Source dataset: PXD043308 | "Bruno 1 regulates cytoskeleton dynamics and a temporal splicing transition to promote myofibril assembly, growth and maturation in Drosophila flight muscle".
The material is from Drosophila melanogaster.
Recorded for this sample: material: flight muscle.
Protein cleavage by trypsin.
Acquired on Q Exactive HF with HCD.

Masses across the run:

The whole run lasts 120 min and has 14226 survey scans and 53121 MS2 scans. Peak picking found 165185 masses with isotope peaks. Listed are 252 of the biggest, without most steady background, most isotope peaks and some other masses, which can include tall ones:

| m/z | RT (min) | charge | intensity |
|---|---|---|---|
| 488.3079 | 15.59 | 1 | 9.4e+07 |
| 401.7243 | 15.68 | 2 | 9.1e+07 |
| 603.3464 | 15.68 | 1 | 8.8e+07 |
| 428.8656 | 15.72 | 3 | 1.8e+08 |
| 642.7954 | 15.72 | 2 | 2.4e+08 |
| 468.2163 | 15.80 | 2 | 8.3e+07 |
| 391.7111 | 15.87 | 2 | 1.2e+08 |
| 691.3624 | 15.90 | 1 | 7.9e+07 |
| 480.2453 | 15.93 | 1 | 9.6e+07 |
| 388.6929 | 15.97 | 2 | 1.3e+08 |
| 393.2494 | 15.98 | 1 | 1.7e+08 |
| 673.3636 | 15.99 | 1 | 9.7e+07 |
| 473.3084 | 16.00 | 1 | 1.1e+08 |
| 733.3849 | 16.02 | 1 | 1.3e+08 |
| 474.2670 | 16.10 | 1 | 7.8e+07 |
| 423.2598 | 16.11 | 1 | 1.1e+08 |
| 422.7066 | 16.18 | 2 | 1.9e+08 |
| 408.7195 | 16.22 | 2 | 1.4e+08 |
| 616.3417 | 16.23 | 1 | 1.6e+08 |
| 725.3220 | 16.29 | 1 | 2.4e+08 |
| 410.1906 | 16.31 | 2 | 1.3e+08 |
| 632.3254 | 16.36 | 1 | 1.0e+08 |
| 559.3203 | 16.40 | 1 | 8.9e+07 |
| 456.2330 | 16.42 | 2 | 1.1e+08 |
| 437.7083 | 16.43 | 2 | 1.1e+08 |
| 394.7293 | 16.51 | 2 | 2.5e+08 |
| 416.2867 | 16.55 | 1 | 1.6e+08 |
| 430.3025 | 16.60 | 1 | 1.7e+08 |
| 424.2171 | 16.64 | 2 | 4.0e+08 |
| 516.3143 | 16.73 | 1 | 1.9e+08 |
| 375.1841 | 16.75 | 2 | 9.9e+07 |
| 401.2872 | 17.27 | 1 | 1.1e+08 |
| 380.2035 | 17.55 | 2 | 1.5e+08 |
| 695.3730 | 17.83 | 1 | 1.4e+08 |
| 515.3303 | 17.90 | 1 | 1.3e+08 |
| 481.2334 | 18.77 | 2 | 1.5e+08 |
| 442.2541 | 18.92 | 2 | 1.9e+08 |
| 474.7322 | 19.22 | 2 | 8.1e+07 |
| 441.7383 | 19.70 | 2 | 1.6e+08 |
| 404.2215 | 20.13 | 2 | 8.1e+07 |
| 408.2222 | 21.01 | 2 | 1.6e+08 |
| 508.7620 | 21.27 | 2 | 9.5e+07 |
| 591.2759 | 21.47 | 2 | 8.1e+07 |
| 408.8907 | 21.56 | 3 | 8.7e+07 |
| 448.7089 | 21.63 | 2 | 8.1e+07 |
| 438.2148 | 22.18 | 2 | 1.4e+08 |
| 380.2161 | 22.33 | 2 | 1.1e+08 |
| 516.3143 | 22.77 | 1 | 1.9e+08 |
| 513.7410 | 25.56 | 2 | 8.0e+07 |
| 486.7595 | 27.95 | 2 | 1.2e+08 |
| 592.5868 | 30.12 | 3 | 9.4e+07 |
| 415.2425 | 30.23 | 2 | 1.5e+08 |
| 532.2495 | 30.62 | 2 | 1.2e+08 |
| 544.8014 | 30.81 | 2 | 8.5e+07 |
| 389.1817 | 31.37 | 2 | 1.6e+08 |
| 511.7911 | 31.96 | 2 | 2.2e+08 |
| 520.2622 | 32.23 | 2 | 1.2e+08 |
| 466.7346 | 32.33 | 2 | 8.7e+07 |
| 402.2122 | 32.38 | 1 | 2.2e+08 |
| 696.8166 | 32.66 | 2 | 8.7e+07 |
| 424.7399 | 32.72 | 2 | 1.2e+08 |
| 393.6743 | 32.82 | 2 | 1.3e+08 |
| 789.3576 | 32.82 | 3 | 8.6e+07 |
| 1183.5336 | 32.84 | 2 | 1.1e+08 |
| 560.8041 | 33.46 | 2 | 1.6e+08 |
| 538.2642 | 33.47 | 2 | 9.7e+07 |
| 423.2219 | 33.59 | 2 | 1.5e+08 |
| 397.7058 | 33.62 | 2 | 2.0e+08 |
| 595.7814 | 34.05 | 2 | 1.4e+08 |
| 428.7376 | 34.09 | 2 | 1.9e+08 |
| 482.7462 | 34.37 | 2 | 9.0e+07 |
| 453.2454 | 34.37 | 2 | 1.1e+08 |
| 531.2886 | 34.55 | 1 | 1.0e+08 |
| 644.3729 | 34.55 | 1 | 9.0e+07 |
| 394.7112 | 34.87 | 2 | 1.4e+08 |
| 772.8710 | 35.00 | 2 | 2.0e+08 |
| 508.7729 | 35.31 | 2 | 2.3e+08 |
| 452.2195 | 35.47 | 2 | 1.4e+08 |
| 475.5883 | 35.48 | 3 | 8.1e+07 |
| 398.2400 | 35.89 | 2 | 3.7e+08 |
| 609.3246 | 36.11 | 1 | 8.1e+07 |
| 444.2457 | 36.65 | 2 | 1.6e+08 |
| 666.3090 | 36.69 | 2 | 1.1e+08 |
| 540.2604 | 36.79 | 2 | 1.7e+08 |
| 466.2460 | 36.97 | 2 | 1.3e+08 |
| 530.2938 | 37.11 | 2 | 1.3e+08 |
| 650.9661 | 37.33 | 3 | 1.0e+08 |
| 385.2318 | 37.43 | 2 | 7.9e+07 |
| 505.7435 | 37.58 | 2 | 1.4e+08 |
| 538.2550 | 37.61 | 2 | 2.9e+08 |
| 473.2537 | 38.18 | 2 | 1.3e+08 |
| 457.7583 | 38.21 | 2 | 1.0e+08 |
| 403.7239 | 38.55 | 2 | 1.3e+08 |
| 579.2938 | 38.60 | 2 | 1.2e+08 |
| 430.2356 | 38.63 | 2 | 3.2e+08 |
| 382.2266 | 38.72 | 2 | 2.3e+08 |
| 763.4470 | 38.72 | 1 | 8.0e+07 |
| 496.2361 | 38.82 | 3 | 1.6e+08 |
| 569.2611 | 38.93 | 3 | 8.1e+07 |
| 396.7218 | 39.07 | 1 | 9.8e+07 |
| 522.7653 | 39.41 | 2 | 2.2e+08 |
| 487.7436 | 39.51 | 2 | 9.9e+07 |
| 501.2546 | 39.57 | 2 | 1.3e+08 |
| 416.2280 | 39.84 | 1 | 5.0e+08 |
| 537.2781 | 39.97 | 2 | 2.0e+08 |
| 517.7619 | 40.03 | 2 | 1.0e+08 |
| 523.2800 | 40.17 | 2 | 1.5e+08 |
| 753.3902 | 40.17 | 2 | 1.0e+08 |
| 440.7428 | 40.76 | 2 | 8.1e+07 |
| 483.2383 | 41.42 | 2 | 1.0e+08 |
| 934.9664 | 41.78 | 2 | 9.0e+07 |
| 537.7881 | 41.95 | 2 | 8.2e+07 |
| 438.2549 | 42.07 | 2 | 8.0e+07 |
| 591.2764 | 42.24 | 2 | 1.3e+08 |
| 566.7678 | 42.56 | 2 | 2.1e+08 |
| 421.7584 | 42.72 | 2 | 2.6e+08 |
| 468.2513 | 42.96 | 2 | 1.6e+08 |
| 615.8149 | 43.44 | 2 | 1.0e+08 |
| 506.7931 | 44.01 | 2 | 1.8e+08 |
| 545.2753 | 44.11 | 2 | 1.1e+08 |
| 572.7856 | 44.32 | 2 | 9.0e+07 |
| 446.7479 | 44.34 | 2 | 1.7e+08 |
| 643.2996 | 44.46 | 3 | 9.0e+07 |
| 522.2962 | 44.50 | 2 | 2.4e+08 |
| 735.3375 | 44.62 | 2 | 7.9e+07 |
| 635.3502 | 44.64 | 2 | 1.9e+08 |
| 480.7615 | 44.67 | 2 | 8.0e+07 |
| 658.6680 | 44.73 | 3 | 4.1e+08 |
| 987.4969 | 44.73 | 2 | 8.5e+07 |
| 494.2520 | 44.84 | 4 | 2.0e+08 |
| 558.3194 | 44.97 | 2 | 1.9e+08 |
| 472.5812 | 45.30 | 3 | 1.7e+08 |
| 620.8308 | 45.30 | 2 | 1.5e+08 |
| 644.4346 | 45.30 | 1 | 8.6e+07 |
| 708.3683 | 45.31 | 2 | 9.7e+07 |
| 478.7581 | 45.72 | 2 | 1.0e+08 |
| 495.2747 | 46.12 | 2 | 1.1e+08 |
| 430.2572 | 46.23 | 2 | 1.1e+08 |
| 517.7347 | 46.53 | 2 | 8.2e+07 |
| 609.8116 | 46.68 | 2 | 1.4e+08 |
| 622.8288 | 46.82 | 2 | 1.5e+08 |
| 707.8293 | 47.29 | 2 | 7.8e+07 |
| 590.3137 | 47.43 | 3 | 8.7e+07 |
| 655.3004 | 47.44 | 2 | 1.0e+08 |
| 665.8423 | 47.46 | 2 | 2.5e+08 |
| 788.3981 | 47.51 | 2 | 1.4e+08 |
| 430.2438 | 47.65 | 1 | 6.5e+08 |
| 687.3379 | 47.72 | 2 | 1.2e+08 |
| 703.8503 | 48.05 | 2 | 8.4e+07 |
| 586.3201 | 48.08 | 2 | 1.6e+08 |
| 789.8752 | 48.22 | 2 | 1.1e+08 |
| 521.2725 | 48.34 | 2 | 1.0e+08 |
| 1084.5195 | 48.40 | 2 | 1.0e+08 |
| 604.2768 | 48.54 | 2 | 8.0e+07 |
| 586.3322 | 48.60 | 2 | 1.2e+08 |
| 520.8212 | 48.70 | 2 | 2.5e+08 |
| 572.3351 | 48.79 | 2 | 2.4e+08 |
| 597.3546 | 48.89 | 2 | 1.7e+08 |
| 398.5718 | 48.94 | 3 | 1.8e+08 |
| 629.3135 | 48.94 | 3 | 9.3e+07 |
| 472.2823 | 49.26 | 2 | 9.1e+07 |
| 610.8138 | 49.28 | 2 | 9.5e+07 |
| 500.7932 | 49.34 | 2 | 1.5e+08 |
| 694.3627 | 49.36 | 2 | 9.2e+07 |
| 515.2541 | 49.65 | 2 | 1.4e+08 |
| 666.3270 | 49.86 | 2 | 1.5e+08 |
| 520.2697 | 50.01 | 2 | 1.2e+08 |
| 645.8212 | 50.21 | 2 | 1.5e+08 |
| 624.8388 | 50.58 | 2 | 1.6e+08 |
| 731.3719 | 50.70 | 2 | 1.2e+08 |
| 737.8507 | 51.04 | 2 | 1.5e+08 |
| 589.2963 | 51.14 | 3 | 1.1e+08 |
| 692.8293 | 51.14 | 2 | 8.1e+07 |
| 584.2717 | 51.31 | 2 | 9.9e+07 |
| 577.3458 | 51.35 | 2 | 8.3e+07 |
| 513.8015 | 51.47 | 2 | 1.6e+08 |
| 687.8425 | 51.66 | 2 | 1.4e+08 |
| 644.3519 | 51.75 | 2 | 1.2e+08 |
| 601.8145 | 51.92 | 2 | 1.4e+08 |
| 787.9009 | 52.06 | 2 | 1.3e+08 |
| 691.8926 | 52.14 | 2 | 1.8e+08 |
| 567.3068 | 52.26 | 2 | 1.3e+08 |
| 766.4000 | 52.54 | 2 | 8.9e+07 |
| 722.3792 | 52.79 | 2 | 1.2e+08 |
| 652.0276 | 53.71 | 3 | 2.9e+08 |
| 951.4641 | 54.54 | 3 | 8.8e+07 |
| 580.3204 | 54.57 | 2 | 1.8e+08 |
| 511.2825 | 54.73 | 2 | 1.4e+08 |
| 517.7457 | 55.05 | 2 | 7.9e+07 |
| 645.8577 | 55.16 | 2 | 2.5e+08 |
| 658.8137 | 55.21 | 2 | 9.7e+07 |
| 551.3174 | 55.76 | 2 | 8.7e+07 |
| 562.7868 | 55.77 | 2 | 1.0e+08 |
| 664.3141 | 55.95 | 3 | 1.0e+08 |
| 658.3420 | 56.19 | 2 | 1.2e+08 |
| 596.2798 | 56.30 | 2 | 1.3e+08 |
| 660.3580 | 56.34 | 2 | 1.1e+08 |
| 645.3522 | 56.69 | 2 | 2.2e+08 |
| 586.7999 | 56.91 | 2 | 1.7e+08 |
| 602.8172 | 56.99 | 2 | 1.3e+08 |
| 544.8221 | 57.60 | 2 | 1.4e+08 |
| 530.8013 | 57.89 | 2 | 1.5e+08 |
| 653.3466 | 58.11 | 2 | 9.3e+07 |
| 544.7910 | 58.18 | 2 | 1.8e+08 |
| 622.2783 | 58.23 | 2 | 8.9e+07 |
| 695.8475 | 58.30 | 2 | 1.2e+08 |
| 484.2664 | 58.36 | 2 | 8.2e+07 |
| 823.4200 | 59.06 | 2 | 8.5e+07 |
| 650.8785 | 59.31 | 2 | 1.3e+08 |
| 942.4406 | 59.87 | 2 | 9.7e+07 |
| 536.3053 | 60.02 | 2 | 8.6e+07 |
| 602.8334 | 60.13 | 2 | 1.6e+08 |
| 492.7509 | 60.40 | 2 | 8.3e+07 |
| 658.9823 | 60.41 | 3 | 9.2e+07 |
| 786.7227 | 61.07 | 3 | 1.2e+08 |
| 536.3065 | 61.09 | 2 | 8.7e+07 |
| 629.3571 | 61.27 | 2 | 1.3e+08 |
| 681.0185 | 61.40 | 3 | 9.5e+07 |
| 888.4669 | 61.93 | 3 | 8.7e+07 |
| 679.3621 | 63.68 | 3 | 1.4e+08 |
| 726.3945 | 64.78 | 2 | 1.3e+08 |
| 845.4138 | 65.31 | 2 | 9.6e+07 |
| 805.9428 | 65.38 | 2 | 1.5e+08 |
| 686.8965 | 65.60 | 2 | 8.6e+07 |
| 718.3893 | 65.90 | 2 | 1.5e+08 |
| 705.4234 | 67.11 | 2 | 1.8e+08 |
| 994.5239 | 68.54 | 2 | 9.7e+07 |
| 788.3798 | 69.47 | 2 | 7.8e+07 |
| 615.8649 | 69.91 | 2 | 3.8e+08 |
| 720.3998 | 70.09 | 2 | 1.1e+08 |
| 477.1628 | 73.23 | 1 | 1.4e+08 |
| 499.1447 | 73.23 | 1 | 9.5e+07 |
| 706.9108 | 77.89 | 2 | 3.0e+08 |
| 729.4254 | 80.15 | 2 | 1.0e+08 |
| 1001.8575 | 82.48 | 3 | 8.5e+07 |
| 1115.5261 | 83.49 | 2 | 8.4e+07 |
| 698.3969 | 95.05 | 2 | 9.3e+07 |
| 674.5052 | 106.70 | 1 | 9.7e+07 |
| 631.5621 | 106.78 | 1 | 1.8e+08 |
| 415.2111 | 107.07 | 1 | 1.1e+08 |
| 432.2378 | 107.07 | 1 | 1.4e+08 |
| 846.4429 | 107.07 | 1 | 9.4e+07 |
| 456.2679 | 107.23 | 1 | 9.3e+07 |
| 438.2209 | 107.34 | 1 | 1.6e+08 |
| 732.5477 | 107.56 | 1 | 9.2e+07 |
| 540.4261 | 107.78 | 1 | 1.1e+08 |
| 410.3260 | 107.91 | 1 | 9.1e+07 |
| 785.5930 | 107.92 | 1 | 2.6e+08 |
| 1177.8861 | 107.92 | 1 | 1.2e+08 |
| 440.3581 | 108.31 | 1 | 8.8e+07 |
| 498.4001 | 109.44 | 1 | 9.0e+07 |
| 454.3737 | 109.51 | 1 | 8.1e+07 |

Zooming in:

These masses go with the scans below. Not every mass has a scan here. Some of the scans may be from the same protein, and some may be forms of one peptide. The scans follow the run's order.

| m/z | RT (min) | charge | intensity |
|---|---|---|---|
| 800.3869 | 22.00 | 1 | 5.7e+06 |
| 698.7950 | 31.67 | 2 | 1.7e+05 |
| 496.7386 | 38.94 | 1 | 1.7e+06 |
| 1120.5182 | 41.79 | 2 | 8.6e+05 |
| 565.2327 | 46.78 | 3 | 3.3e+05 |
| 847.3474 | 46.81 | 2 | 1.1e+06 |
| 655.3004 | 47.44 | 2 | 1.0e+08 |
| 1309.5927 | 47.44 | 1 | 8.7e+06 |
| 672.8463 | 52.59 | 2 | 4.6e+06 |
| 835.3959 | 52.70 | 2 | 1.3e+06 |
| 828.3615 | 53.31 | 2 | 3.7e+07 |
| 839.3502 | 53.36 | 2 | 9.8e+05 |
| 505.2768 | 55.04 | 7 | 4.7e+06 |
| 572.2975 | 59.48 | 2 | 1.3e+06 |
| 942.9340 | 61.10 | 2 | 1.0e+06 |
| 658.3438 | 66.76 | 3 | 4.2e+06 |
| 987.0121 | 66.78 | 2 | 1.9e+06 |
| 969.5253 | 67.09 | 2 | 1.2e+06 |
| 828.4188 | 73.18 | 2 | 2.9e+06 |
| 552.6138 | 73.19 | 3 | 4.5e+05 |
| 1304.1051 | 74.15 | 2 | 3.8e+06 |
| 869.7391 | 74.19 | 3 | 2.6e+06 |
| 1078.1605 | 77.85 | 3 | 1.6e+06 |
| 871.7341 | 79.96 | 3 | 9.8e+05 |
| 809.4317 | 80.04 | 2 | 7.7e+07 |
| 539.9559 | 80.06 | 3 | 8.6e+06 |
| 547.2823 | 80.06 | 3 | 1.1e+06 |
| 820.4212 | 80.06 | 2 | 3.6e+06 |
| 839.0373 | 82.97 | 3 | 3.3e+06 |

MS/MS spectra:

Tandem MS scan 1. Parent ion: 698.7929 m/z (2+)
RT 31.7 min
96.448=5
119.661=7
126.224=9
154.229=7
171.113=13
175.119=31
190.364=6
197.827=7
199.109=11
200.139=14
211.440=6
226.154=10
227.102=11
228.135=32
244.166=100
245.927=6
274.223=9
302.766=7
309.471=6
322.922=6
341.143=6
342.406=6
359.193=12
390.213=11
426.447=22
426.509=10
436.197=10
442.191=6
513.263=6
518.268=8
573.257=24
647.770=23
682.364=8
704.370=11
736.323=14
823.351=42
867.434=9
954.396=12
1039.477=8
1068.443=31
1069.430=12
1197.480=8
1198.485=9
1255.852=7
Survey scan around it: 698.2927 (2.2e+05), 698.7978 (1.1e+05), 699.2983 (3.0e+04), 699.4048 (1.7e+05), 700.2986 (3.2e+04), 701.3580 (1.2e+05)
Identified fragments: 823.351 = y(6) | 1068.443 = y(8) | 175.119 = y(1) | 573.257 = y(4) | 647.770 = y(10)^2+ | 736.323 = y(5) | 171.113 = a(2) | 954.396 = y(7) | 199.109 = b(2) | 436.197 = y(3) | 1198.485 = y(9) M+1 | 1197.480 = y(9) | 442.191 = b(4)
Candidate peptides:
1. TPENMSYHC[Carbamidomethyl]TR selected as M+1 - 0.99

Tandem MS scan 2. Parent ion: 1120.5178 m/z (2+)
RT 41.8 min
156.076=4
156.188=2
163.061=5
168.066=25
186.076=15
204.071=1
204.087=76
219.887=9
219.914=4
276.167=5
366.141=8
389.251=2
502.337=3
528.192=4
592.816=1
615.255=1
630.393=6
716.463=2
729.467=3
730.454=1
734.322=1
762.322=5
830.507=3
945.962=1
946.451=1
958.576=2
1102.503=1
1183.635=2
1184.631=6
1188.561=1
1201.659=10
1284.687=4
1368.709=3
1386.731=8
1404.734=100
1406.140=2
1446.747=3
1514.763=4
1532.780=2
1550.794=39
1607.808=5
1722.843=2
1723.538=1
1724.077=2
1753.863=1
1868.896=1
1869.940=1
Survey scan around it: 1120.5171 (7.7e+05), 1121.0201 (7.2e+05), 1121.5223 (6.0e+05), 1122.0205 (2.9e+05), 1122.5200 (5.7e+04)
Identified fragments: 1404.734 = Y1 | 204.087 = ox HexNAc | 1550.794 = Y1+Fuc | 168.066 = ox HexNAc-2H2O | 186.076 = ox HexNAc-H2O | 1201.659 = Y0 | 366.141 = ox HexHexNAc | 630.393 = y(5) | 1607.808 = Y2 | 276.167 = y(2) | 528.192 = ox Hex2HexNAc | 729.467 = y(6) | 830.507 = y(7) | 502.337 = y(4) | 389.251 = y(3) | 958.576 = y(8) | 1753.863 = Y2+Fuc
Candidate peptides:
1. EN[Glycan:HexNAc2Hex3Fuc1]QTVQLITR - 0.90

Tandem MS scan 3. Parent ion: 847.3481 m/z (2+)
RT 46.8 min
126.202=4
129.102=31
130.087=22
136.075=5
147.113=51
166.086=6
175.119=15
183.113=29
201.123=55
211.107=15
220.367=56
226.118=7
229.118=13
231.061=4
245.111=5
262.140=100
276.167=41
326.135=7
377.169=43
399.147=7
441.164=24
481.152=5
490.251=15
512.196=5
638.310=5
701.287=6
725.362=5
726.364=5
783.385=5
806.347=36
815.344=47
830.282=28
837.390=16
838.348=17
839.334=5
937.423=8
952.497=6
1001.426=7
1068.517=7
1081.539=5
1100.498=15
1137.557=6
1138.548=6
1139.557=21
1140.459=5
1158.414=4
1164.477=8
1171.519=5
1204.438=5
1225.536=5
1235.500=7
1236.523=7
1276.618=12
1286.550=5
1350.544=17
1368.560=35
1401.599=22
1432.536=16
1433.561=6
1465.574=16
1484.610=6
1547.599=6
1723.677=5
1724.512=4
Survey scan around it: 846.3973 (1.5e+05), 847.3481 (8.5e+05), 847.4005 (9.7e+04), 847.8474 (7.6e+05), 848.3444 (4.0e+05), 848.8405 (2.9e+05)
Identified fragments: 262.140 = y(2) | 201.123 = a(2) | 147.113 = y(1) | 815.344 = precursor-CH4SO^2+ | 377.169 = y(3) | 1368.560 = b(12)-CH4SO | 129.102 = y(1)-H2O | 830.282 = b(7) | 441.164 = b(4)-H2O | 130.087 = y(1)-NH3 | 1350.544 = y(11) | 838.348 = precursor-H2O^2+ | 1432.536 = b(12) | 1465.574 = y(12) | 211.107 = b(2)-H2O | 490.251 = y(4) | 229.118 = b(2) | 1164.477 = y(9) | 937.423 = y(8)-CH4SO | 326.135 = b(3)-H2O | 1235.500 = y(10) | 1001.426 = y(8) | 1547.599 = b(13) | 1204.438 = b(10) | 245.111 = y(2)-NH3 | 136.075 = imm. Y | 1171.519 = y(10)-CH4SO | 512.196 = b(5)-H2O | 1286.550 = y(11)-CH4SO | 231.061 = internal DD
Candidate peptides:
1. EVDDAYDQM[Oxidation]VIDDK + a sodium ion in place of a proton (+21.982 Da) (site open) - 0.90

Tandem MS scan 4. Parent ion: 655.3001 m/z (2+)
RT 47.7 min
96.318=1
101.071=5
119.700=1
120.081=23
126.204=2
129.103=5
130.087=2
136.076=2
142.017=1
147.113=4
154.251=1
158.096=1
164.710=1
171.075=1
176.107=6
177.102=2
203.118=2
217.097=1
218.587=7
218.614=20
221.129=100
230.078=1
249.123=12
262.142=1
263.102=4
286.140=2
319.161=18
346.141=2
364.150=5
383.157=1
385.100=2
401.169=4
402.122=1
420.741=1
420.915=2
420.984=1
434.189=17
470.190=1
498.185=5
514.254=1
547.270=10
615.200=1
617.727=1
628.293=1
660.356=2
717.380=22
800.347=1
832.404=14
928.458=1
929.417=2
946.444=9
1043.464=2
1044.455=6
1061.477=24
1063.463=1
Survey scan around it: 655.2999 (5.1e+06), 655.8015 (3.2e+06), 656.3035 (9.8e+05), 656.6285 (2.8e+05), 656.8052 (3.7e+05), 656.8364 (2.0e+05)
Identified fragments: 221.129 = a(2) | 1061.477 = y(10) | 120.081 = imm. F | 717.380 = y(7) | 319.161 = y(3) | 434.189 = y(4) | 832.404 = y(8) | 249.123 = b(2) | 547.270 = y(5) | 946.444 = y(9) | 1044.455 = y(10)-NH3 | 129.103 = y(1)-H2O | 364.150 = b(3) | 401.169 = internal IDGD | 147.113 = y(1) | 263.102 = internal FD | 660.356 = y(6) | 286.140 = internal DGL | 929.417 = y(9)-NH3 | 1043.464 = y(10)-H2O | 130.087 = y(1)-NH3 | 346.141 = b(3)-H2O | 230.078 = internal DN | 262.142 = y(2)
Candidate peptides:
1. TFDNDGLIDGDK - 0.99

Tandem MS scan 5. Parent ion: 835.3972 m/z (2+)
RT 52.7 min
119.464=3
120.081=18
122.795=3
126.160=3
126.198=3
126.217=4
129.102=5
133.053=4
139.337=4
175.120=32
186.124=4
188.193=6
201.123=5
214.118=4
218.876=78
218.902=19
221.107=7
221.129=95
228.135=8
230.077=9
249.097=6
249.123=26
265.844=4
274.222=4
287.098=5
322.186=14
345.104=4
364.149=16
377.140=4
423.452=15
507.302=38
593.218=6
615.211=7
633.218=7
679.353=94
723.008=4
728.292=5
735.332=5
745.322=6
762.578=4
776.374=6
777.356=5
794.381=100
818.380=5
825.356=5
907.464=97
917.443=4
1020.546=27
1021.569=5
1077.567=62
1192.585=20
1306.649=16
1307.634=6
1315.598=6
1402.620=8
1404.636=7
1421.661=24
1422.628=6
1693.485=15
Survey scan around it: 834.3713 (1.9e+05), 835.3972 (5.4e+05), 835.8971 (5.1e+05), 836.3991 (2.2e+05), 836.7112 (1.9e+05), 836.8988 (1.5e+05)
Compared with scan 4, the neutral mass is about 360.19 Da heavier. The peaks in common include scan 4's b(2) and b(3). Shifted by that mass: that scan's y(1) to 507.302 (y(3) here), y(3) to 679.353 (y(5) here), y(4) to 794.381 (y(6) here), y(5) to 907.464 (y(7) here), y(6) to 1020.546 (y(8) here).
Identified fragments: 794.381 = y(6) | 907.464 = y(7) | 221.129 = a(2) | 679.353 = y(5) | 1077.567 = y(9) | 507.302 = y(3) | 175.120 = y(1) | 1020.546 = y(8) | 249.123 = b(2) | 1421.661 = y(12) | 1192.585 = y(10) | 120.081 = imm. F | 364.149 = b(3) | 1306.649 = y(11) | 322.186 = y(2) | 230.077 = internal DN | 633.218 = b(6)-NH3 | 1404.636 = y(12)-NH3 | 745.322 = b(7)-H2O | 776.374 = y(6)-H2O | 593.218 = b(5) | 287.098 = internal NDG | 777.356 = y(6)-NH3 | 345.104 = internal DND
Candidate peptides:
1. TFDNDGLIDGDK[Carbamidomethyl]FR - 0.75

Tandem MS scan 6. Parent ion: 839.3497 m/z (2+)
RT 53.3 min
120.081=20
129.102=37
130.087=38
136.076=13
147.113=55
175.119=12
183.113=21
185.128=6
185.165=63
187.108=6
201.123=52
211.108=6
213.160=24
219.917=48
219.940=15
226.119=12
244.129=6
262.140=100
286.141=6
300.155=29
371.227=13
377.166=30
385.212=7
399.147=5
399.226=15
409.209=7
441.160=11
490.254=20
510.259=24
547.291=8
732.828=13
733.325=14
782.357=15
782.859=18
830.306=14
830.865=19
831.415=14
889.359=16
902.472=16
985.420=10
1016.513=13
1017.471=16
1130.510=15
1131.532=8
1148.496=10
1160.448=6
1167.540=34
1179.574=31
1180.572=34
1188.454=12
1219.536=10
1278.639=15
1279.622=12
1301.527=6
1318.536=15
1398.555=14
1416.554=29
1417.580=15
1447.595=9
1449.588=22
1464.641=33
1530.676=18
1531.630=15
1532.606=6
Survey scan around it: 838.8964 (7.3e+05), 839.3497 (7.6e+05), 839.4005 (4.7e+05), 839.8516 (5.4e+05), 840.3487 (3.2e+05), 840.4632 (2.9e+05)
Compared with scan 3, the neutral mass is about 16.00 Da lighter. Recurring here: scan 3's y(1), y(2), y(3) and y(4). Moved by the same mass: scan 3's b(10) to 1188.454, b(12) to 1416.554, y(8) to 985.420, y(9) to 1148.496, y(12) to 1449.588.
Identified fragments: 262.140 = y(2) | 147.113 = y(1) | 201.123 = a(2) | 130.087 = y(1)-NH3 | 129.102 = y(1)-H2O | 377.166 = y(3) | 1416.554 = b(12) | 1449.588 = y(12) | 490.254 = y(4) | 1531.630 = y(13)-NH3 | 1398.555 = b(12)-H2O | 136.076 = imm. Y | 1188.454 = b(10) | 441.160 = b(4)-H2O | 985.420 = y(8) | 1148.496 = y(9) | 1219.536 = y(10) | 211.108 = b(2)-H2O | 1301.527 = b(11) | 244.129 = y(2)-H2O | 1160.448 = a(10)
Candidate peptides:
1. EVDDAYDQMVIDDK + a sodium ion in place of a proton (+21.982 Da) (site open) - 0.90

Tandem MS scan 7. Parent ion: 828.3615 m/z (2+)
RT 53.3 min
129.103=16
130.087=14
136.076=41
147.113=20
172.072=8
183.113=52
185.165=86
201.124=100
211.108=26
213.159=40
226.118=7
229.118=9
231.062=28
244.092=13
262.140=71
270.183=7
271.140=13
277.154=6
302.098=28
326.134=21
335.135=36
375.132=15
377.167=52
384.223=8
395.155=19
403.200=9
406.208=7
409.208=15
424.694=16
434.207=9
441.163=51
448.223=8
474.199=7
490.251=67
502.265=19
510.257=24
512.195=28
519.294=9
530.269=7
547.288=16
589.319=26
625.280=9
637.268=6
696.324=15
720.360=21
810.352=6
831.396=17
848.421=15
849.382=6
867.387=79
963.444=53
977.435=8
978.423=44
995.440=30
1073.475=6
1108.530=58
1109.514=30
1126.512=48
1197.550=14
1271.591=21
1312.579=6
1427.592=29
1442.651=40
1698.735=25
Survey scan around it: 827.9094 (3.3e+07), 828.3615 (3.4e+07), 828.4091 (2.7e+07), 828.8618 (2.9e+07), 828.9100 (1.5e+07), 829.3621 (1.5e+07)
Against scan 6, the neutral mass is about 21.98 Da lighter. Recurring here: that scan's y(1), y(2), y(3) and y(4). Shifted by that mass: scan 6's y(8) to 963.444, y(9) to 1126.512, y(10) to 1197.550, y(12) to 1427.592.
Identified fragments: 201.124 = a(2) | 262.140 = y(2) | 490.251 = y(4) | 963.444 = y(8) | 377.167 = y(3) | 441.163 = b(4)-H2O | 1126.512 = y(9) | 136.076 = imm. Y | 1427.592 = y(12) | 302.098 = internal DDA | 512.195 = b(5)-H2O | 231.062 = internal DD | 589.319 = y(5) | 211.108 = b(2)-H2O | 720.360 = y(6) | 326.134 = b(3)-H2O | 147.113 = y(1) | 831.396 = y(7)-NH3 | 129.103 = y(1)-H2O | 375.132 = internal DQM | 848.421 = y(7) | 130.087 = y(1)-NH3 | 1197.550 = y(10) | 244.092 = internal DQ | 229.118 = b(2) | 474.199 = internal DQMV | 1312.579 = y(11)
Candidate peptides:
1. EVDDAYDQMVIDDK - 0.99
Looks chimeric with: IVGNYLQGNADTFDK (2+), giving 213.159 = b(2) | 270.183 = b(3) | 384.223 = b(4) | 409.208 = y(3) | 510.257 = y(4) | 547.288 = b(5) | 625.280 = y(5) | 696.324 = y(6) | 867.387 = y(8) | 995.440 = y(9) | 1108.530 = y(10) | 1271.591 = y(11) | 1442.651 = y(13)

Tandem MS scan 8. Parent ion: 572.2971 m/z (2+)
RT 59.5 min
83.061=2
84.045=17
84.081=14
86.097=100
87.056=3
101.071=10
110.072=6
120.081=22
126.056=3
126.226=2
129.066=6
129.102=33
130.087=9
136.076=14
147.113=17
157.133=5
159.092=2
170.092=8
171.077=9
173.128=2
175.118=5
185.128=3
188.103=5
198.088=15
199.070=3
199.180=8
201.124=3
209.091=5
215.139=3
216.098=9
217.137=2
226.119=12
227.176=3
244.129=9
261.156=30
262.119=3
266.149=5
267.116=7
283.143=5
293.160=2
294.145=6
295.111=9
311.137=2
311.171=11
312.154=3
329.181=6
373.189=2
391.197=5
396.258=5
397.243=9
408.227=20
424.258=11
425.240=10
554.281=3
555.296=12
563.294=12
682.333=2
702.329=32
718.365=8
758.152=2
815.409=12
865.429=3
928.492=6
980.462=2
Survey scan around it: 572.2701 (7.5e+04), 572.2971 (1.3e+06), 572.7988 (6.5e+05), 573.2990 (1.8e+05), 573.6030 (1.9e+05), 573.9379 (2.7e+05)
Identified fragments: 86.097 = imm. L/I | 129.102 = y(1)-H2O | 702.329 = y(5) | 261.156 = y(2) | 120.081 = imm. F | 408.227 = y(3) | 84.045 = imm. Q-NH3 | 147.113 = y(1) | 198.088 = b(2)-H2O | 136.076 = imm. Y | 84.081 = imm. K-NH3 | 563.294 = precursor-H2O^2+ | 555.296 = b(5)-H2O | 815.409 = y(6) | 311.171 = b(3)-H2O | 424.258 = b(4)-H2O | 101.071 = a(1) | 425.240 = b(4)-NH3 | 216.098 = b(2) | 130.087 = y(1)-NH3 | 295.111 = internal MY | 244.129 = y(2)-NH3 | 718.365 = b(6)-H2O | 199.180 = internal LI-CO | 267.116 = internal MY-CO | 329.181 = b(3) | 928.492 = y(7) | 188.103 = a(2) | 391.197 = y(3)-NH3 | 283.143 = internal YF-CO | 262.119 = internal FN | 87.056 = imm. N | 199.070 = b(2)-NH3 | 227.176 = internal LI | 865.429 = b(7)-H2O | 201.124 = internal SL | 312.154 = b(3)-NH3 | 311.137 = internal YF | 980.462 = b(8)-NH3 | 173.128 = internal SL-CO
Candidate peptides:
1. QSLIMYFNK - 0.99

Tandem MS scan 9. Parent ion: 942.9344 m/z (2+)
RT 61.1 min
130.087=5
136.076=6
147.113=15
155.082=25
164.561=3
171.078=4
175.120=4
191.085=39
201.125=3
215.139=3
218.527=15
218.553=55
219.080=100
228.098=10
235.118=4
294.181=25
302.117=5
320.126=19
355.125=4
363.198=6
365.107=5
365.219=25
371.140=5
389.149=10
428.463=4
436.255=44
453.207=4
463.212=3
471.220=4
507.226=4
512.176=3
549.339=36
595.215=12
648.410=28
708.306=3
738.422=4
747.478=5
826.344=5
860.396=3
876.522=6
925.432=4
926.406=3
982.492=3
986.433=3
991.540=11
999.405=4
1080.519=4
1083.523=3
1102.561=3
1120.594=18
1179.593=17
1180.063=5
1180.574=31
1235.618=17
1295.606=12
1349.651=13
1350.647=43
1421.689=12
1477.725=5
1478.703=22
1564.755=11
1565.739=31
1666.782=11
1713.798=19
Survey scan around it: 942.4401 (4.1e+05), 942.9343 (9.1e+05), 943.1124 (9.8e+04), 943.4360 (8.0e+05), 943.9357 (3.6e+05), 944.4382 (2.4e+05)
Identified fragments: 219.080 = b(2) | 436.255 = y(4) | 1350.647 = y(12) | 191.085 = a(2) | 549.339 = y(5) | 1565.739 = y(15) | 648.410 = y(6) | 294.181 = y(2) | 155.082 = b(2)-CH4SO | 365.219 = y(3) | 1478.703 = y(14) | 320.126 = b(3) | 1120.594 = y(10) | 1235.618 = y(11) | 147.113 = y(1) | 1421.689 = y(13) | 991.540 = y(9) | 1666.782 = y(16) | 389.149 = b(4)-H2O | 876.522 = y(8) | 747.478 = y(7) | 130.087 = y(1)-NH3 | 302.117 = b(3)-H2O | 471.220 = b(6)-CH4SO
Candidate peptides:
1. M[Oxidation]ATSGAN[Deamidated]DEDEVVIAAFK - 0.98

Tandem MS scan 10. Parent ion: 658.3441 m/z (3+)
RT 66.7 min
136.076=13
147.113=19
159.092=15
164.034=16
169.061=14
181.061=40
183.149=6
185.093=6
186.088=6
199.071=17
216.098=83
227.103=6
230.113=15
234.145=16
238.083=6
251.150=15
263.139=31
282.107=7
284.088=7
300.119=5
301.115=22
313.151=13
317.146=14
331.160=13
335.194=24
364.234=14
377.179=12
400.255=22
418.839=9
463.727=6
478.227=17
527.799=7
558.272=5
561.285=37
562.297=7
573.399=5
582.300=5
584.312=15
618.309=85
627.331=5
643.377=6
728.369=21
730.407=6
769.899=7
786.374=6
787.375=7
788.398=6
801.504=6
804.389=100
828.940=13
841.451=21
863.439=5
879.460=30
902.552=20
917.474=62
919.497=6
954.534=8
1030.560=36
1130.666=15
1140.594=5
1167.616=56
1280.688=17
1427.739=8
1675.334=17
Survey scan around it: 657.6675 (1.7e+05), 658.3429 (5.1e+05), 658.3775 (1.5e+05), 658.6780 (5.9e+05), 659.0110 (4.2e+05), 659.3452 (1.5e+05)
Identified fragments: 804.389 = y(7) | 618.309 = y(6) | 216.098 = b(2) | 917.474 = y(8) | 1167.616 = y(10) | 561.285 = y(5) | 1030.560 = y(9) | 879.460 = y(15)^2+ | 335.194 = y(3) | 147.113 = y(1) | 478.227 = internal TTQF | 199.071 = b(2)-NH3 | 1280.688 = y(11) | 234.145 = y(2) | 230.113 = internal QT | 251.150 = internal IH | 584.312 = y(10)^2+ | 317.146 = b(3) | 364.234 = internal IHL | 331.160 = internal QTT | 313.151 = internal QTT-H2O | 828.940 = y(14)^2+ | 377.179 = internal TQF | 769.899 = y(13)-NH3^2+ | 788.398 = b(7)-H2O | 463.727 = b(8)-NH3^2+ | 786.374 = y(7)-H2O | 227.103 = internal PE | 300.119 = b(3)-NH3
Candidate peptides:
1. SQTTQFIHLIWGPETSK - 0.99

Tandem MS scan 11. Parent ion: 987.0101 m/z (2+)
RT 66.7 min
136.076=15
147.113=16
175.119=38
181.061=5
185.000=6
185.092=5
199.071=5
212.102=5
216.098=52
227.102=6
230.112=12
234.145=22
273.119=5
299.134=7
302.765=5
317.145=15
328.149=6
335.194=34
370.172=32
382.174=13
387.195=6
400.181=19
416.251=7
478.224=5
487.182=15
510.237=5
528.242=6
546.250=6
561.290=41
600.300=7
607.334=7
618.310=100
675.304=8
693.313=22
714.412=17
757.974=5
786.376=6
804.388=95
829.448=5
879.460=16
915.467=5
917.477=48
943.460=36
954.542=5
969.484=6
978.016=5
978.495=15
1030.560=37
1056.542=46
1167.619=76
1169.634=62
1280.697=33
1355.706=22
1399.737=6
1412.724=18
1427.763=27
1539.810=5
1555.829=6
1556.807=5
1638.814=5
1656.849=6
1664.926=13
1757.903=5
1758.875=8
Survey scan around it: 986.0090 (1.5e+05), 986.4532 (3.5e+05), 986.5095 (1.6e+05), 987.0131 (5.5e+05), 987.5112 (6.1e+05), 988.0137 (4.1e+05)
Same neutral mass as scan 10, in a different charge state and at about the same time. Shared peaks include that scan's y(5), y(6), y(7), y(8), y(9), y(10), y(11) and y(15)^2+.
Identified fragments: 618.310 = y(6) | 804.388 = y(7) | 1167.619 = y(10) | 1169.634 = b(10) | 216.098 = b(2) | 917.477 = y(8) | 1056.542 = b(9) | 561.290 = y(5) | 1030.560 = y(9) | 943.460 = b(8) | 335.194 = y(3) | 1280.697 = y(11) | 1427.763 = y(12) | 693.313 = b(6) | 1355.706 = b(11) | 234.145 = y(2) | 400.181 = b(4)-H2O | 1412.724 = b(12) | 879.460 = y(15)^2+ | 147.113 = y(1) | 978.495 = precursor-NH3^2+ | 317.145 = b(3) | 230.112 = internal QT | 675.304 = b(6)-H2O | 299.134 = b(3)-H2O | 600.300 = y(6)-H2O | 227.102 = internal PE | 1555.829 = y(13) | 528.242 = b(5)-H2O | 546.250 = b(5) | 786.376 = y(7)-H2O | 328.149 = internal PET | 1656.849 = y(14) | 978.016 = precursor-H2O^2+ | 915.467 = a(8) | 1638.814 = b(14) | 1757.903 = y(15) | 199.071 = b(2)-NH3 | 212.102 = internal QT-H2O
Candidate peptides:
1. SQTTQFIHLIWGPETSK - 0.99

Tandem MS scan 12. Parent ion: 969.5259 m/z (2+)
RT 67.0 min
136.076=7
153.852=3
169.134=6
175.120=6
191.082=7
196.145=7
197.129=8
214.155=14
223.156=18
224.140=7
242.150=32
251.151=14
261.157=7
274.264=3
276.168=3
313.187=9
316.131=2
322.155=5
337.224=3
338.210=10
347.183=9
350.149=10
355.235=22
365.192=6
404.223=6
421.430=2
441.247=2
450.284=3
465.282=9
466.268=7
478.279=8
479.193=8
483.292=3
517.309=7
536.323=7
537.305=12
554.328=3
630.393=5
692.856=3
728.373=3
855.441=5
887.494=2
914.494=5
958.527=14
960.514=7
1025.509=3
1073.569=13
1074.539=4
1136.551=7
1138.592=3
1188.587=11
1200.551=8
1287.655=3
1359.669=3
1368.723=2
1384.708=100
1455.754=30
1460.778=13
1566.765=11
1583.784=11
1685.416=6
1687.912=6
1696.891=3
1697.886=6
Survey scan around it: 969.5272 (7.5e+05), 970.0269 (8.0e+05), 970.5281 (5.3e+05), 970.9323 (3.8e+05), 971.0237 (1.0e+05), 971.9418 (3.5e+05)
Identified fragments: 1384.708 = y(12) | 242.150 = b(2) | 1455.754 = y(13) | 355.235 = b(3) | 214.155 = a(2) | 958.527 = y(8) | 1073.569 = y(9) | 537.305 = b(5)-NH3 | 1188.587 = y(10) | 1583.784 = y(14) | 1566.765 = y(14)-NH3 | 338.210 = b(3)-NH3 | 313.187 = internal LQA | 465.282 = b(4)-H2O | 197.129 = internal PV | 536.323 = b(5)-H2O | 224.140 = b(2)-H2O | 517.309 = y(4) | 466.268 = b(4)-NH3 | 960.514 = precursor-H2O^2+ | 169.134 = internal PV-CO | 175.120 = y(1) | 1697.886 = y(15) M+1 | 404.223 = y(3) | 630.393 = y(5) | 554.328 = b(5) | 276.168 = y(2) | 1287.655 = y(11) | 1696.891 = y(15) | 337.224 = b(3)-H2O | 483.292 = b(4) | 692.856 = y(12)^2+ | 728.373 = y(13)^2+ | 887.494 = y(7)
Candidate peptides:
1. QLLQAPVDDAQEILQTR - 0.90

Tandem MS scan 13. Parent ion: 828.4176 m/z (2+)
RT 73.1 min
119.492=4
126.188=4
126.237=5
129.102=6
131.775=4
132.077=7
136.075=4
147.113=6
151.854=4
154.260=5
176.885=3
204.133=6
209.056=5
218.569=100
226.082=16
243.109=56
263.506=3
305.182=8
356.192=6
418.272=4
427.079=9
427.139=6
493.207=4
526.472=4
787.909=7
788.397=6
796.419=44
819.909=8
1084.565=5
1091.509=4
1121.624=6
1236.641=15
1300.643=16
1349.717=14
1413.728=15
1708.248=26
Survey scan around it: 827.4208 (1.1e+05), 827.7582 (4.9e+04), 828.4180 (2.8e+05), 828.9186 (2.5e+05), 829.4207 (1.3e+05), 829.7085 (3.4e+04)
Identified fragments: 243.109 = b(2) | 796.419 = precursor-CH4SO^2+ | 226.082 = b(2)-NH3 | 1300.643 = y(12) | 1236.641 = y(12)-CH4SO | 1413.728 = y(13) | 819.909 = precursor-NH3^2+ | 305.182 = y(3) | 147.113 = y(1) | 129.102 = y(1)-H2O | 356.192 = b(3) | 204.133 = y(2) | 1121.624 = y(11)-CH4SO | 1084.565 = y(10)
Candidate peptides:
1. NQIDTAALIEM[Oxidation]LTGK plus a sodium ion in place of a proton (+21.982 Da), site not determined - 0.90

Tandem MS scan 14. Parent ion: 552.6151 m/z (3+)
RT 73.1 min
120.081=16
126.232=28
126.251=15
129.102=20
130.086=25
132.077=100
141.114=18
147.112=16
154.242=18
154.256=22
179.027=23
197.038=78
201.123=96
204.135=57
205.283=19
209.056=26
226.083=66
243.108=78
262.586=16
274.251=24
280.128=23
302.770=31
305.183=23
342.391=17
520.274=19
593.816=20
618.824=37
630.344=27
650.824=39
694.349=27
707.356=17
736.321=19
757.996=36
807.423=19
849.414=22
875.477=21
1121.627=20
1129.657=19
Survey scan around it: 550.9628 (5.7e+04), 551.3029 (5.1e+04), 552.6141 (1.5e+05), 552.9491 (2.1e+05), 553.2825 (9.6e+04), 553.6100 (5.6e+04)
The same neutral mass as scan 13, at another charge and at about the same time. A modification may sit on another residue here, which would move the fragments between the two sites. The peaks in common include scan 13's b(2), y(1), y(2) and y(3).
Identified fragments: 201.123 = y(4)-NH3^2+ | 243.108 = b(2) | 226.083 = b(2)-NH3 | 204.135 = y(2) | 650.824 = y(12)^2+ | 618.824 = y(12)-CH4SO^2+ | 630.344 = y(6)-CH4SO | 694.349 = y(6) | 130.086 = y(1)-NH3 | 305.183 = y(3) | 849.414 = b(8) | 129.102 = y(1)-H2O | 736.321 = b(7) | 807.423 = y(7) | 707.356 = y(13)^2+ | 147.112 = y(1)
Candidate peptides:
1. NQIDTAALIEM[Oxidation]LTGK + a sodium ion in place of a proton (+21.982 Da) (site open) - 0.90

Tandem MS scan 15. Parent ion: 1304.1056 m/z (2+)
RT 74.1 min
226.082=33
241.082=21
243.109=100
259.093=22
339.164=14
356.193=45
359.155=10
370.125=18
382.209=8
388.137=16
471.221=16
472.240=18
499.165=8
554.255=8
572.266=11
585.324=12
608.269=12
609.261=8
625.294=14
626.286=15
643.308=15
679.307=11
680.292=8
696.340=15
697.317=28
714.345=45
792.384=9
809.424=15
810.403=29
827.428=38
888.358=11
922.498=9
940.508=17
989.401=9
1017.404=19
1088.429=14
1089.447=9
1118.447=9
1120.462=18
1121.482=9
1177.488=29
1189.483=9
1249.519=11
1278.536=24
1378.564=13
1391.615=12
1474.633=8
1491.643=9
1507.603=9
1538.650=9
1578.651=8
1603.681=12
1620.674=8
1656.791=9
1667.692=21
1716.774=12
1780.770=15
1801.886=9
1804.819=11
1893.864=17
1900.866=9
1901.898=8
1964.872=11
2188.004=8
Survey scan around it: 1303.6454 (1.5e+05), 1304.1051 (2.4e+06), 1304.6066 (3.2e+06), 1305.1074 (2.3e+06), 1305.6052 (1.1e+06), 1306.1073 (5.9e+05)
Identified fragments: 243.109 = b(2) | 714.345 = b(7) | 356.193 = b(3) | 827.428 = b(8) | 226.082 = b(2)-NH3 | 810.403 = b(8)-NH3 | 1177.488 = y(11) | 697.317 = b(7)-NH3 | 1278.536 = y(12) | 259.093 = internal EE | 241.082 = internal EE-H2O | 1667.692 = y(15) | 1120.462 = y(10) | 370.125 = internal EEE-H2O | 1893.864 = y(17) | 940.508 = b(9) | 471.221 = b(4) | 388.137 = internal EEE | 643.308 = b(6) | 696.340 = b(7)-H2O | 1780.770 = y(16) | 809.424 = b(8)-H2O | 626.286 = b(6)-NH3 | 339.164 = b(3)-NH3 | 625.294 = b(6)-H2O | 1391.615 = y(13) | 1716.774 = y(16)-CH4SO | 572.266 = b(5) | 1964.872 = y(18) | 359.155 = internal DTAA | 922.498 = b(9)-H2O | 1538.650 = y(14) | 1801.886 = b(17) | 554.255 = b(5)-H2O | 2188.004 = y(21)-CH4SO
Candidate peptides:
1. NQIDTAALIEM[Oxidation]LTGKGEEEEEEAA - 0.99

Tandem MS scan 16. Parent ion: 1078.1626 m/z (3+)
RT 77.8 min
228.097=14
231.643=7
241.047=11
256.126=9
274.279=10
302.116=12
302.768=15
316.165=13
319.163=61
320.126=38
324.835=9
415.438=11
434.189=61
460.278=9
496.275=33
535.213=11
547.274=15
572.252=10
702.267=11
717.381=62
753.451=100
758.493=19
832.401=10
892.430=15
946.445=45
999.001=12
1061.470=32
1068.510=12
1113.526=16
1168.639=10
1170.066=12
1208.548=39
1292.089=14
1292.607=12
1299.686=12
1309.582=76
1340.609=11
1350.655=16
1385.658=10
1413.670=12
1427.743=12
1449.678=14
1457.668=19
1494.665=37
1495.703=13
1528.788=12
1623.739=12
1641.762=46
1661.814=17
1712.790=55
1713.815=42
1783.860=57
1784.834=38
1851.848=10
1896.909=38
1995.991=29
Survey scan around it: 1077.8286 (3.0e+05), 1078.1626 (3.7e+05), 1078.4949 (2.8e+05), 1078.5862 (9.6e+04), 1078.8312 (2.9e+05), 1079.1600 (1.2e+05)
Relative to scan 4, the neutral mass is about 1922.88 Da heavier. Recurring here: scan 4's y(3), y(4), y(5), y(7), y(8), y(9) and y(10).
Identified fragments: 1309.582 = y(12) | 717.381 = y(7) | 319.163 = y(3) | 434.189 = y(4) | 946.445 = y(9) | 1713.815 = y(15) | 1208.548 = y(11) | 320.126 = b(3) | 1784.834 = y(16) | 1061.470 = y(10) | 1457.668 = b(27)^2+ | 547.274 = y(5) | 1495.703 = y(13) | 302.116 = b(3)-H2O | 1292.607 = y(23)^2+ | 999.001 = y(18)^2+ | 1413.670 = y(26)^2+ | 1340.609 = y(24)-H2O^2+ | 535.213 = b(6) | 832.401 = y(8)
Candidate peptides:
1. M[Oxidation]ATSGANDEDEVVIAAFK[Carboxymethyl]TFDNDGLIDGDK - 0.75

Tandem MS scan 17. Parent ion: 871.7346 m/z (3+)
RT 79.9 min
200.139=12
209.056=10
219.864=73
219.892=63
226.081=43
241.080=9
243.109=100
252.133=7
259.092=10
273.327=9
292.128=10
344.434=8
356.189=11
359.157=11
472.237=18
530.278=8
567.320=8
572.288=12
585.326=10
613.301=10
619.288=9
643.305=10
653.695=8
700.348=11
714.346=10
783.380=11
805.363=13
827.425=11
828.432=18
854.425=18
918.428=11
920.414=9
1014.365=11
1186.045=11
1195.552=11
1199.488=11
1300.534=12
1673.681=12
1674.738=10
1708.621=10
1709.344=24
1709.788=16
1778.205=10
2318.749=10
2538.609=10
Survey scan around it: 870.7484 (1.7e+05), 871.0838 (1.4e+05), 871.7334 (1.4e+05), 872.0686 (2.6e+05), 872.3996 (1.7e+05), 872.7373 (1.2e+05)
Identified fragments: 243.109 = b(2) | 226.081 = b(2)-NH3 | 1673.681 = y(15) | 1300.534 = y(12) | 356.189 = b(3) | 827.425 = b(8) | 359.157 = internal DTAA | 1199.488 = y(11) | 1186.045 = y(22)^2+ | 1014.365 = y(9) | 643.305 = b(6) | 714.346 = b(7)
Candidate peptides:
1. NQIDTAALIEMLTGKGEEEEEEAA with a sodium ion in place of a proton (+21.982 Da) (unlocalised) - 0.40

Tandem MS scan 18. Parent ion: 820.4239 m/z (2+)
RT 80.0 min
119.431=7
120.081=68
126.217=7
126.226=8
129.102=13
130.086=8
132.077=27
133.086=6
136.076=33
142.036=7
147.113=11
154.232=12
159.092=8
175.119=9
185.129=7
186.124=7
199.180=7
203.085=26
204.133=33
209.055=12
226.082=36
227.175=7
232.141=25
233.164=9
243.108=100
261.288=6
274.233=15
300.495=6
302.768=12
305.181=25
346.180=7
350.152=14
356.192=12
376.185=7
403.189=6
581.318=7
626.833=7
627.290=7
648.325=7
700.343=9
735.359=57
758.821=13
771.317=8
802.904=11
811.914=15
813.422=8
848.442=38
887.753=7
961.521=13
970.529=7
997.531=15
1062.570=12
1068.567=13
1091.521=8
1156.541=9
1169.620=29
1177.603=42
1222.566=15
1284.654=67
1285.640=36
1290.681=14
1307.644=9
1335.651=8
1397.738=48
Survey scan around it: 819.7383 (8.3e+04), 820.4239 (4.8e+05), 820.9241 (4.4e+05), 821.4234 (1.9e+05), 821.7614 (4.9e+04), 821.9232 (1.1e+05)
Against scan 13, the neutral mass is about 15.99 Da lighter. Recurring here: scan 13's b(2), b(3), y(1), y(2) and y(3). Shifted by that mass: that scan's y(10) to 1068.567, y(12) to 1284.654, y(13) to 1397.738.
Identified fragments: 243.108 = b(2) | 1284.654 = y(12) | 1397.738 = y(13) | 226.082 = b(2)-NH3 | 204.133 = y(2) | 1169.620 = y(11) | 305.181 = y(3) | 811.914 = precursor-NH3^2+ | 997.531 = y(9) | 1222.566 = b(11) | 129.102 = y(1)-H2O | 1068.567 = y(10) | 356.192 = b(3) | 147.113 = y(1) | 700.343 = y(6) | 813.422 = y(7) | 1091.521 = b(10) | 1335.651 = b(12) | 130.086 = y(1)-NH3 | 199.180 = internal LI-CO | 346.180 = internal MLT | 227.175 = internal LI | 185.129 = internal AL | 186.124 = y(2)-H2O
Candidate peptides:
1. NQIDTAALIEMLTGK, carrying a sodium ion in place of a proton (+21.982 Da) at an undetermined site - 0.90

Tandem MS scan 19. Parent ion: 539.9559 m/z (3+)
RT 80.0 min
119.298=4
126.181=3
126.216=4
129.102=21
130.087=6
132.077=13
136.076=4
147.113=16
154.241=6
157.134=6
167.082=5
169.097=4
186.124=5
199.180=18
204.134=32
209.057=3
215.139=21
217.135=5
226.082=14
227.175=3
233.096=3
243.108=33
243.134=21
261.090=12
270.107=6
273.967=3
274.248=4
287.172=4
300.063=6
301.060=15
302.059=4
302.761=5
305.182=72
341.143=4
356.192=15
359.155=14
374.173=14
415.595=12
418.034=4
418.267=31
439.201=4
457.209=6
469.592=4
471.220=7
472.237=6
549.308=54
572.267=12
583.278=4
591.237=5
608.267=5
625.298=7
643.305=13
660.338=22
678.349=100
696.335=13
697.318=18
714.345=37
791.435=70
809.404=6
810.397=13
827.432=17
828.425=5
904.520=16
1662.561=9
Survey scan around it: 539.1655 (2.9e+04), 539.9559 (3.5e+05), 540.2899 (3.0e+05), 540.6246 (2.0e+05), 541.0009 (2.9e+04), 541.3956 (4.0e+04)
Against scan 18, this peptide measures about 21.99 Da lighter. Recurring here: scan 18's b(2), b(3), y(1), y(2) and y(3). Shifted by that mass: that scan's y(6) to 678.349, y(7) to 791.435.
Identified fragments: 678.349 = y(6) | 305.182 = y(3) | 791.435 = y(7) | 549.308 = y(5) | 714.345 = b(7) | 243.108 = b(2) | 204.134 = y(2) | 418.267 = y(4) | 660.338 = y(6)-H2O | 243.134 = internal IE | 215.139 = internal LT | 129.102 = y(1)-H2O | 697.318 = b(7)-NH3 | 199.180 = internal LI-CO | 827.432 = b(8) | 904.520 = y(8) | 147.113 = y(1) | 356.192 = b(3) | 374.173 = internal IEM | 226.082 = b(2)-NH3 | 359.155 = internal DTAA | 643.305 = b(6) | 696.335 = b(7)-H2O | 810.397 = b(8)-NH3 | 572.267 = b(5) | 261.090 = internal EM | 625.298 = b(6)-H2O | 471.220 = b(4) | 130.087 = y(1)-NH3 | 186.124 = y(2)-H2O | 287.172 = y(3)-H2O | 233.096 = internal EM-CO | 227.175 = internal LI
Candidate peptides:
1. NQIDTAALIEMLTGK - 0.99

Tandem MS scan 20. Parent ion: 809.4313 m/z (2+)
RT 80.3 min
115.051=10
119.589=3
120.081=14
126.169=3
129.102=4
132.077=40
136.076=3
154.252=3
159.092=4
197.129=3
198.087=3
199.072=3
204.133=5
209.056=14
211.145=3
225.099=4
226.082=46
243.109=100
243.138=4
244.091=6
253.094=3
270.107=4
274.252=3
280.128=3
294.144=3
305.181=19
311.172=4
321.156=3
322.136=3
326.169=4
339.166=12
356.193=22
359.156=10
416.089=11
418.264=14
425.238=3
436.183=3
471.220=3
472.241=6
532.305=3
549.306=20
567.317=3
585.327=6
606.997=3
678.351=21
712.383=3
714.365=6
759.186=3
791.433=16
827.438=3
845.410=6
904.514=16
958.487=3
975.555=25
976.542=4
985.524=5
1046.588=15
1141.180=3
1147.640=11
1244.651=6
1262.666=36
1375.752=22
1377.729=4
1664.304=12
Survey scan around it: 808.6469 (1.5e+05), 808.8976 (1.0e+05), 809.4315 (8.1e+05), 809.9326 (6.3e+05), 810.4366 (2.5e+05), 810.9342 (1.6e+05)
The same neutral mass as scan 19, in a different charge state and at about the same time. Recurring here: that scan's b(4), y(2), y(3), y(4), y(5), y(6), y(7) and y(8).
Identified fragments: 243.109 = b(2) | 226.082 = b(2)-NH3 | 1262.666 = y(12) | 975.555 = y(9) | 356.193 = b(3) | 1375.752 = y(13) | 678.351 = y(6) | 549.306 = y(5) | 305.181 = y(3) | 904.514 = y(8) | 791.433 = y(7) | 1046.588 = y(10) | 418.264 = y(4) | 339.166 = b(3)-NH3 | 1147.640 = y(11) | 359.156 = internal DTAA | 1244.651 = y(12)-H2O | 204.133 = y(2) | 129.102 = y(1)-H2O | 225.099 = b(2)-H2O | 471.220 = b(4)
Candidate peptides:
1. NQIDTAALIEMLTGK - 0.99

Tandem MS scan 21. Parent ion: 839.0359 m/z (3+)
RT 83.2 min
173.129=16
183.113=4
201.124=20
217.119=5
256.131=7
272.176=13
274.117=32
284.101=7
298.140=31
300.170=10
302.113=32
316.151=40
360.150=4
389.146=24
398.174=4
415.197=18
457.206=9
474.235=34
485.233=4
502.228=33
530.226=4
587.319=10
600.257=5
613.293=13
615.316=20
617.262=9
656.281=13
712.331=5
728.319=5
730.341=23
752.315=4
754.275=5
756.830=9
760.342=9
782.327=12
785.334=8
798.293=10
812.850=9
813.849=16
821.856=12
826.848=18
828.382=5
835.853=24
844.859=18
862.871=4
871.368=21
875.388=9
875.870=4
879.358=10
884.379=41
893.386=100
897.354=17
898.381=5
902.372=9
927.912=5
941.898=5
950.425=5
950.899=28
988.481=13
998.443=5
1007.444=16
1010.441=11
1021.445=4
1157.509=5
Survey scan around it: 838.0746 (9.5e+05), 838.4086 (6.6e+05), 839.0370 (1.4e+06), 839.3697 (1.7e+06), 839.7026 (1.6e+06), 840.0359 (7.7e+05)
Identified fragments: none made
Candidate peptides: none found

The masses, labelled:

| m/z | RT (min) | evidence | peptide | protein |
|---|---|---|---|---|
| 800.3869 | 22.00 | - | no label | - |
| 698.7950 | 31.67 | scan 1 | TPENMSYHC[Carbamidomethyl]TR selected as M+1 | Lamp1 |
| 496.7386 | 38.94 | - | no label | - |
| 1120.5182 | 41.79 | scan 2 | EN[Glycan:HexNAc2Hex3Fuc1]QTVQLITR | Lamp1 |
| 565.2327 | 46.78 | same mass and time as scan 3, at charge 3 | EVDDAYDQM[Oxidation]VIDDK and a sodium ion in place of a proton (+21.982 Da), position not fixed by the fragments | Mlc2 |
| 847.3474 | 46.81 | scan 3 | EVDDAYDQM[Oxidation]VIDDK plus a sodium ion in place of a proton (+21.982 Da), site not determined | Mlc2 |
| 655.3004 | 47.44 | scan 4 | TFDNDGLIDGDK | Mlc2 |
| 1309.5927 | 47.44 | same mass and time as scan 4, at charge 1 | TFDNDGLIDGDK | Mlc2 |
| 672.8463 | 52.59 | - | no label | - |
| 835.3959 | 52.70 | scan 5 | TFDNDGLIDGDK[Carbamidomethyl]FR (uncertain) | Mlc2, if the peptide is right |
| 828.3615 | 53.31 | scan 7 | EVDDAYDQMVIDDK | Mlc2 |
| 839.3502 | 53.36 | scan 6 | EVDDAYDQMVIDDK and a sodium ion in place of a proton (+21.982 Da), position not fixed by the fragments | Mlc2 |
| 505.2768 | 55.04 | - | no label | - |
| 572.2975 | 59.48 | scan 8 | QSLIMYFNK | Lamp1 |
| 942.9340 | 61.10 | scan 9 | M[Oxidation]ATSGAN[Deamidated]DEDEVVIAAFK | Mlc2 |
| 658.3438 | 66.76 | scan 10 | SQTTQFIHLIWGPETSK | Lamp1 |
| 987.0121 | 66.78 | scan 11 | SQTTQFIHLIWGPETSK | Lamp1 |
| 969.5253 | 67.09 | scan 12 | QLLQAPVDDAQEILQTR | Sec23 |
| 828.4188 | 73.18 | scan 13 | NQIDTAALIEM[Oxidation]LTGK with a sodium ion in place of a proton (+21.982 Da); the site is not settled | Mlc2 |
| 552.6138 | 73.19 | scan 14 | NQIDTAALIEM[Oxidation]LTGK with a sodium ion in place of a proton (+21.982 Da); the site is not settled | Mlc2 |
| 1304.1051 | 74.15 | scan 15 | NQIDTAALIEM[Oxidation]LTGKGEEEEEEAA | Mlc2 |
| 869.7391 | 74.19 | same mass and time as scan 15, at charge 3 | NQIDTAALIEM[Oxidation]LTGKGEEEEEEAA | Mlc2 |
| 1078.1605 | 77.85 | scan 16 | M[Oxidation]ATSGANDEDEVVIAAFK[Carboxymethyl]TFDNDGLIDGDK (uncertain) | Mlc2, if the peptide is right |
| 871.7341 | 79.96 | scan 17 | NQIDTAALIEMLTGKGEEEEEEAA, carrying a sodium ion in place of a proton (+21.982 Da) at an undetermined site (only a guess) | Mlc2, if the peptide is right |
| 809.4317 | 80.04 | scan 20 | NQIDTAALIEMLTGK | Mlc2 |
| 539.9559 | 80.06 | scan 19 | NQIDTAALIEMLTGK | Mlc2 |
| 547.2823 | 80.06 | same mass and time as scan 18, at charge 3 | NQIDTAALIEMLTGK + a sodium ion in place of a proton (+21.982 Da) (site open) | Mlc2 |
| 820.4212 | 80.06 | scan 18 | NQIDTAALIEMLTGK + a sodium ion in place of a proton (+21.982 Da) (site open) | Mlc2 |
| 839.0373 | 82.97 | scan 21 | no label | - |

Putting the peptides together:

- Scans 1, 2, 8, 10 and 11: 4 peptides of Lysosome-associated membrane glycoprotein 5 (Lamp1, Q8SZP0). These scans cover residues 155-180, 206-215 and 222-232 of its 318 residues.
- Scans 3, 4, 6, 7, 9, 13, 14, 15, 18, 19 and 20: 5 peptides of Myosin regulatory light chain 2 (Mlc2, P18432). These scans cover residues 140-169 and 185-222 of its 222 residues. Scans 5, 16 and 17 may belong here too.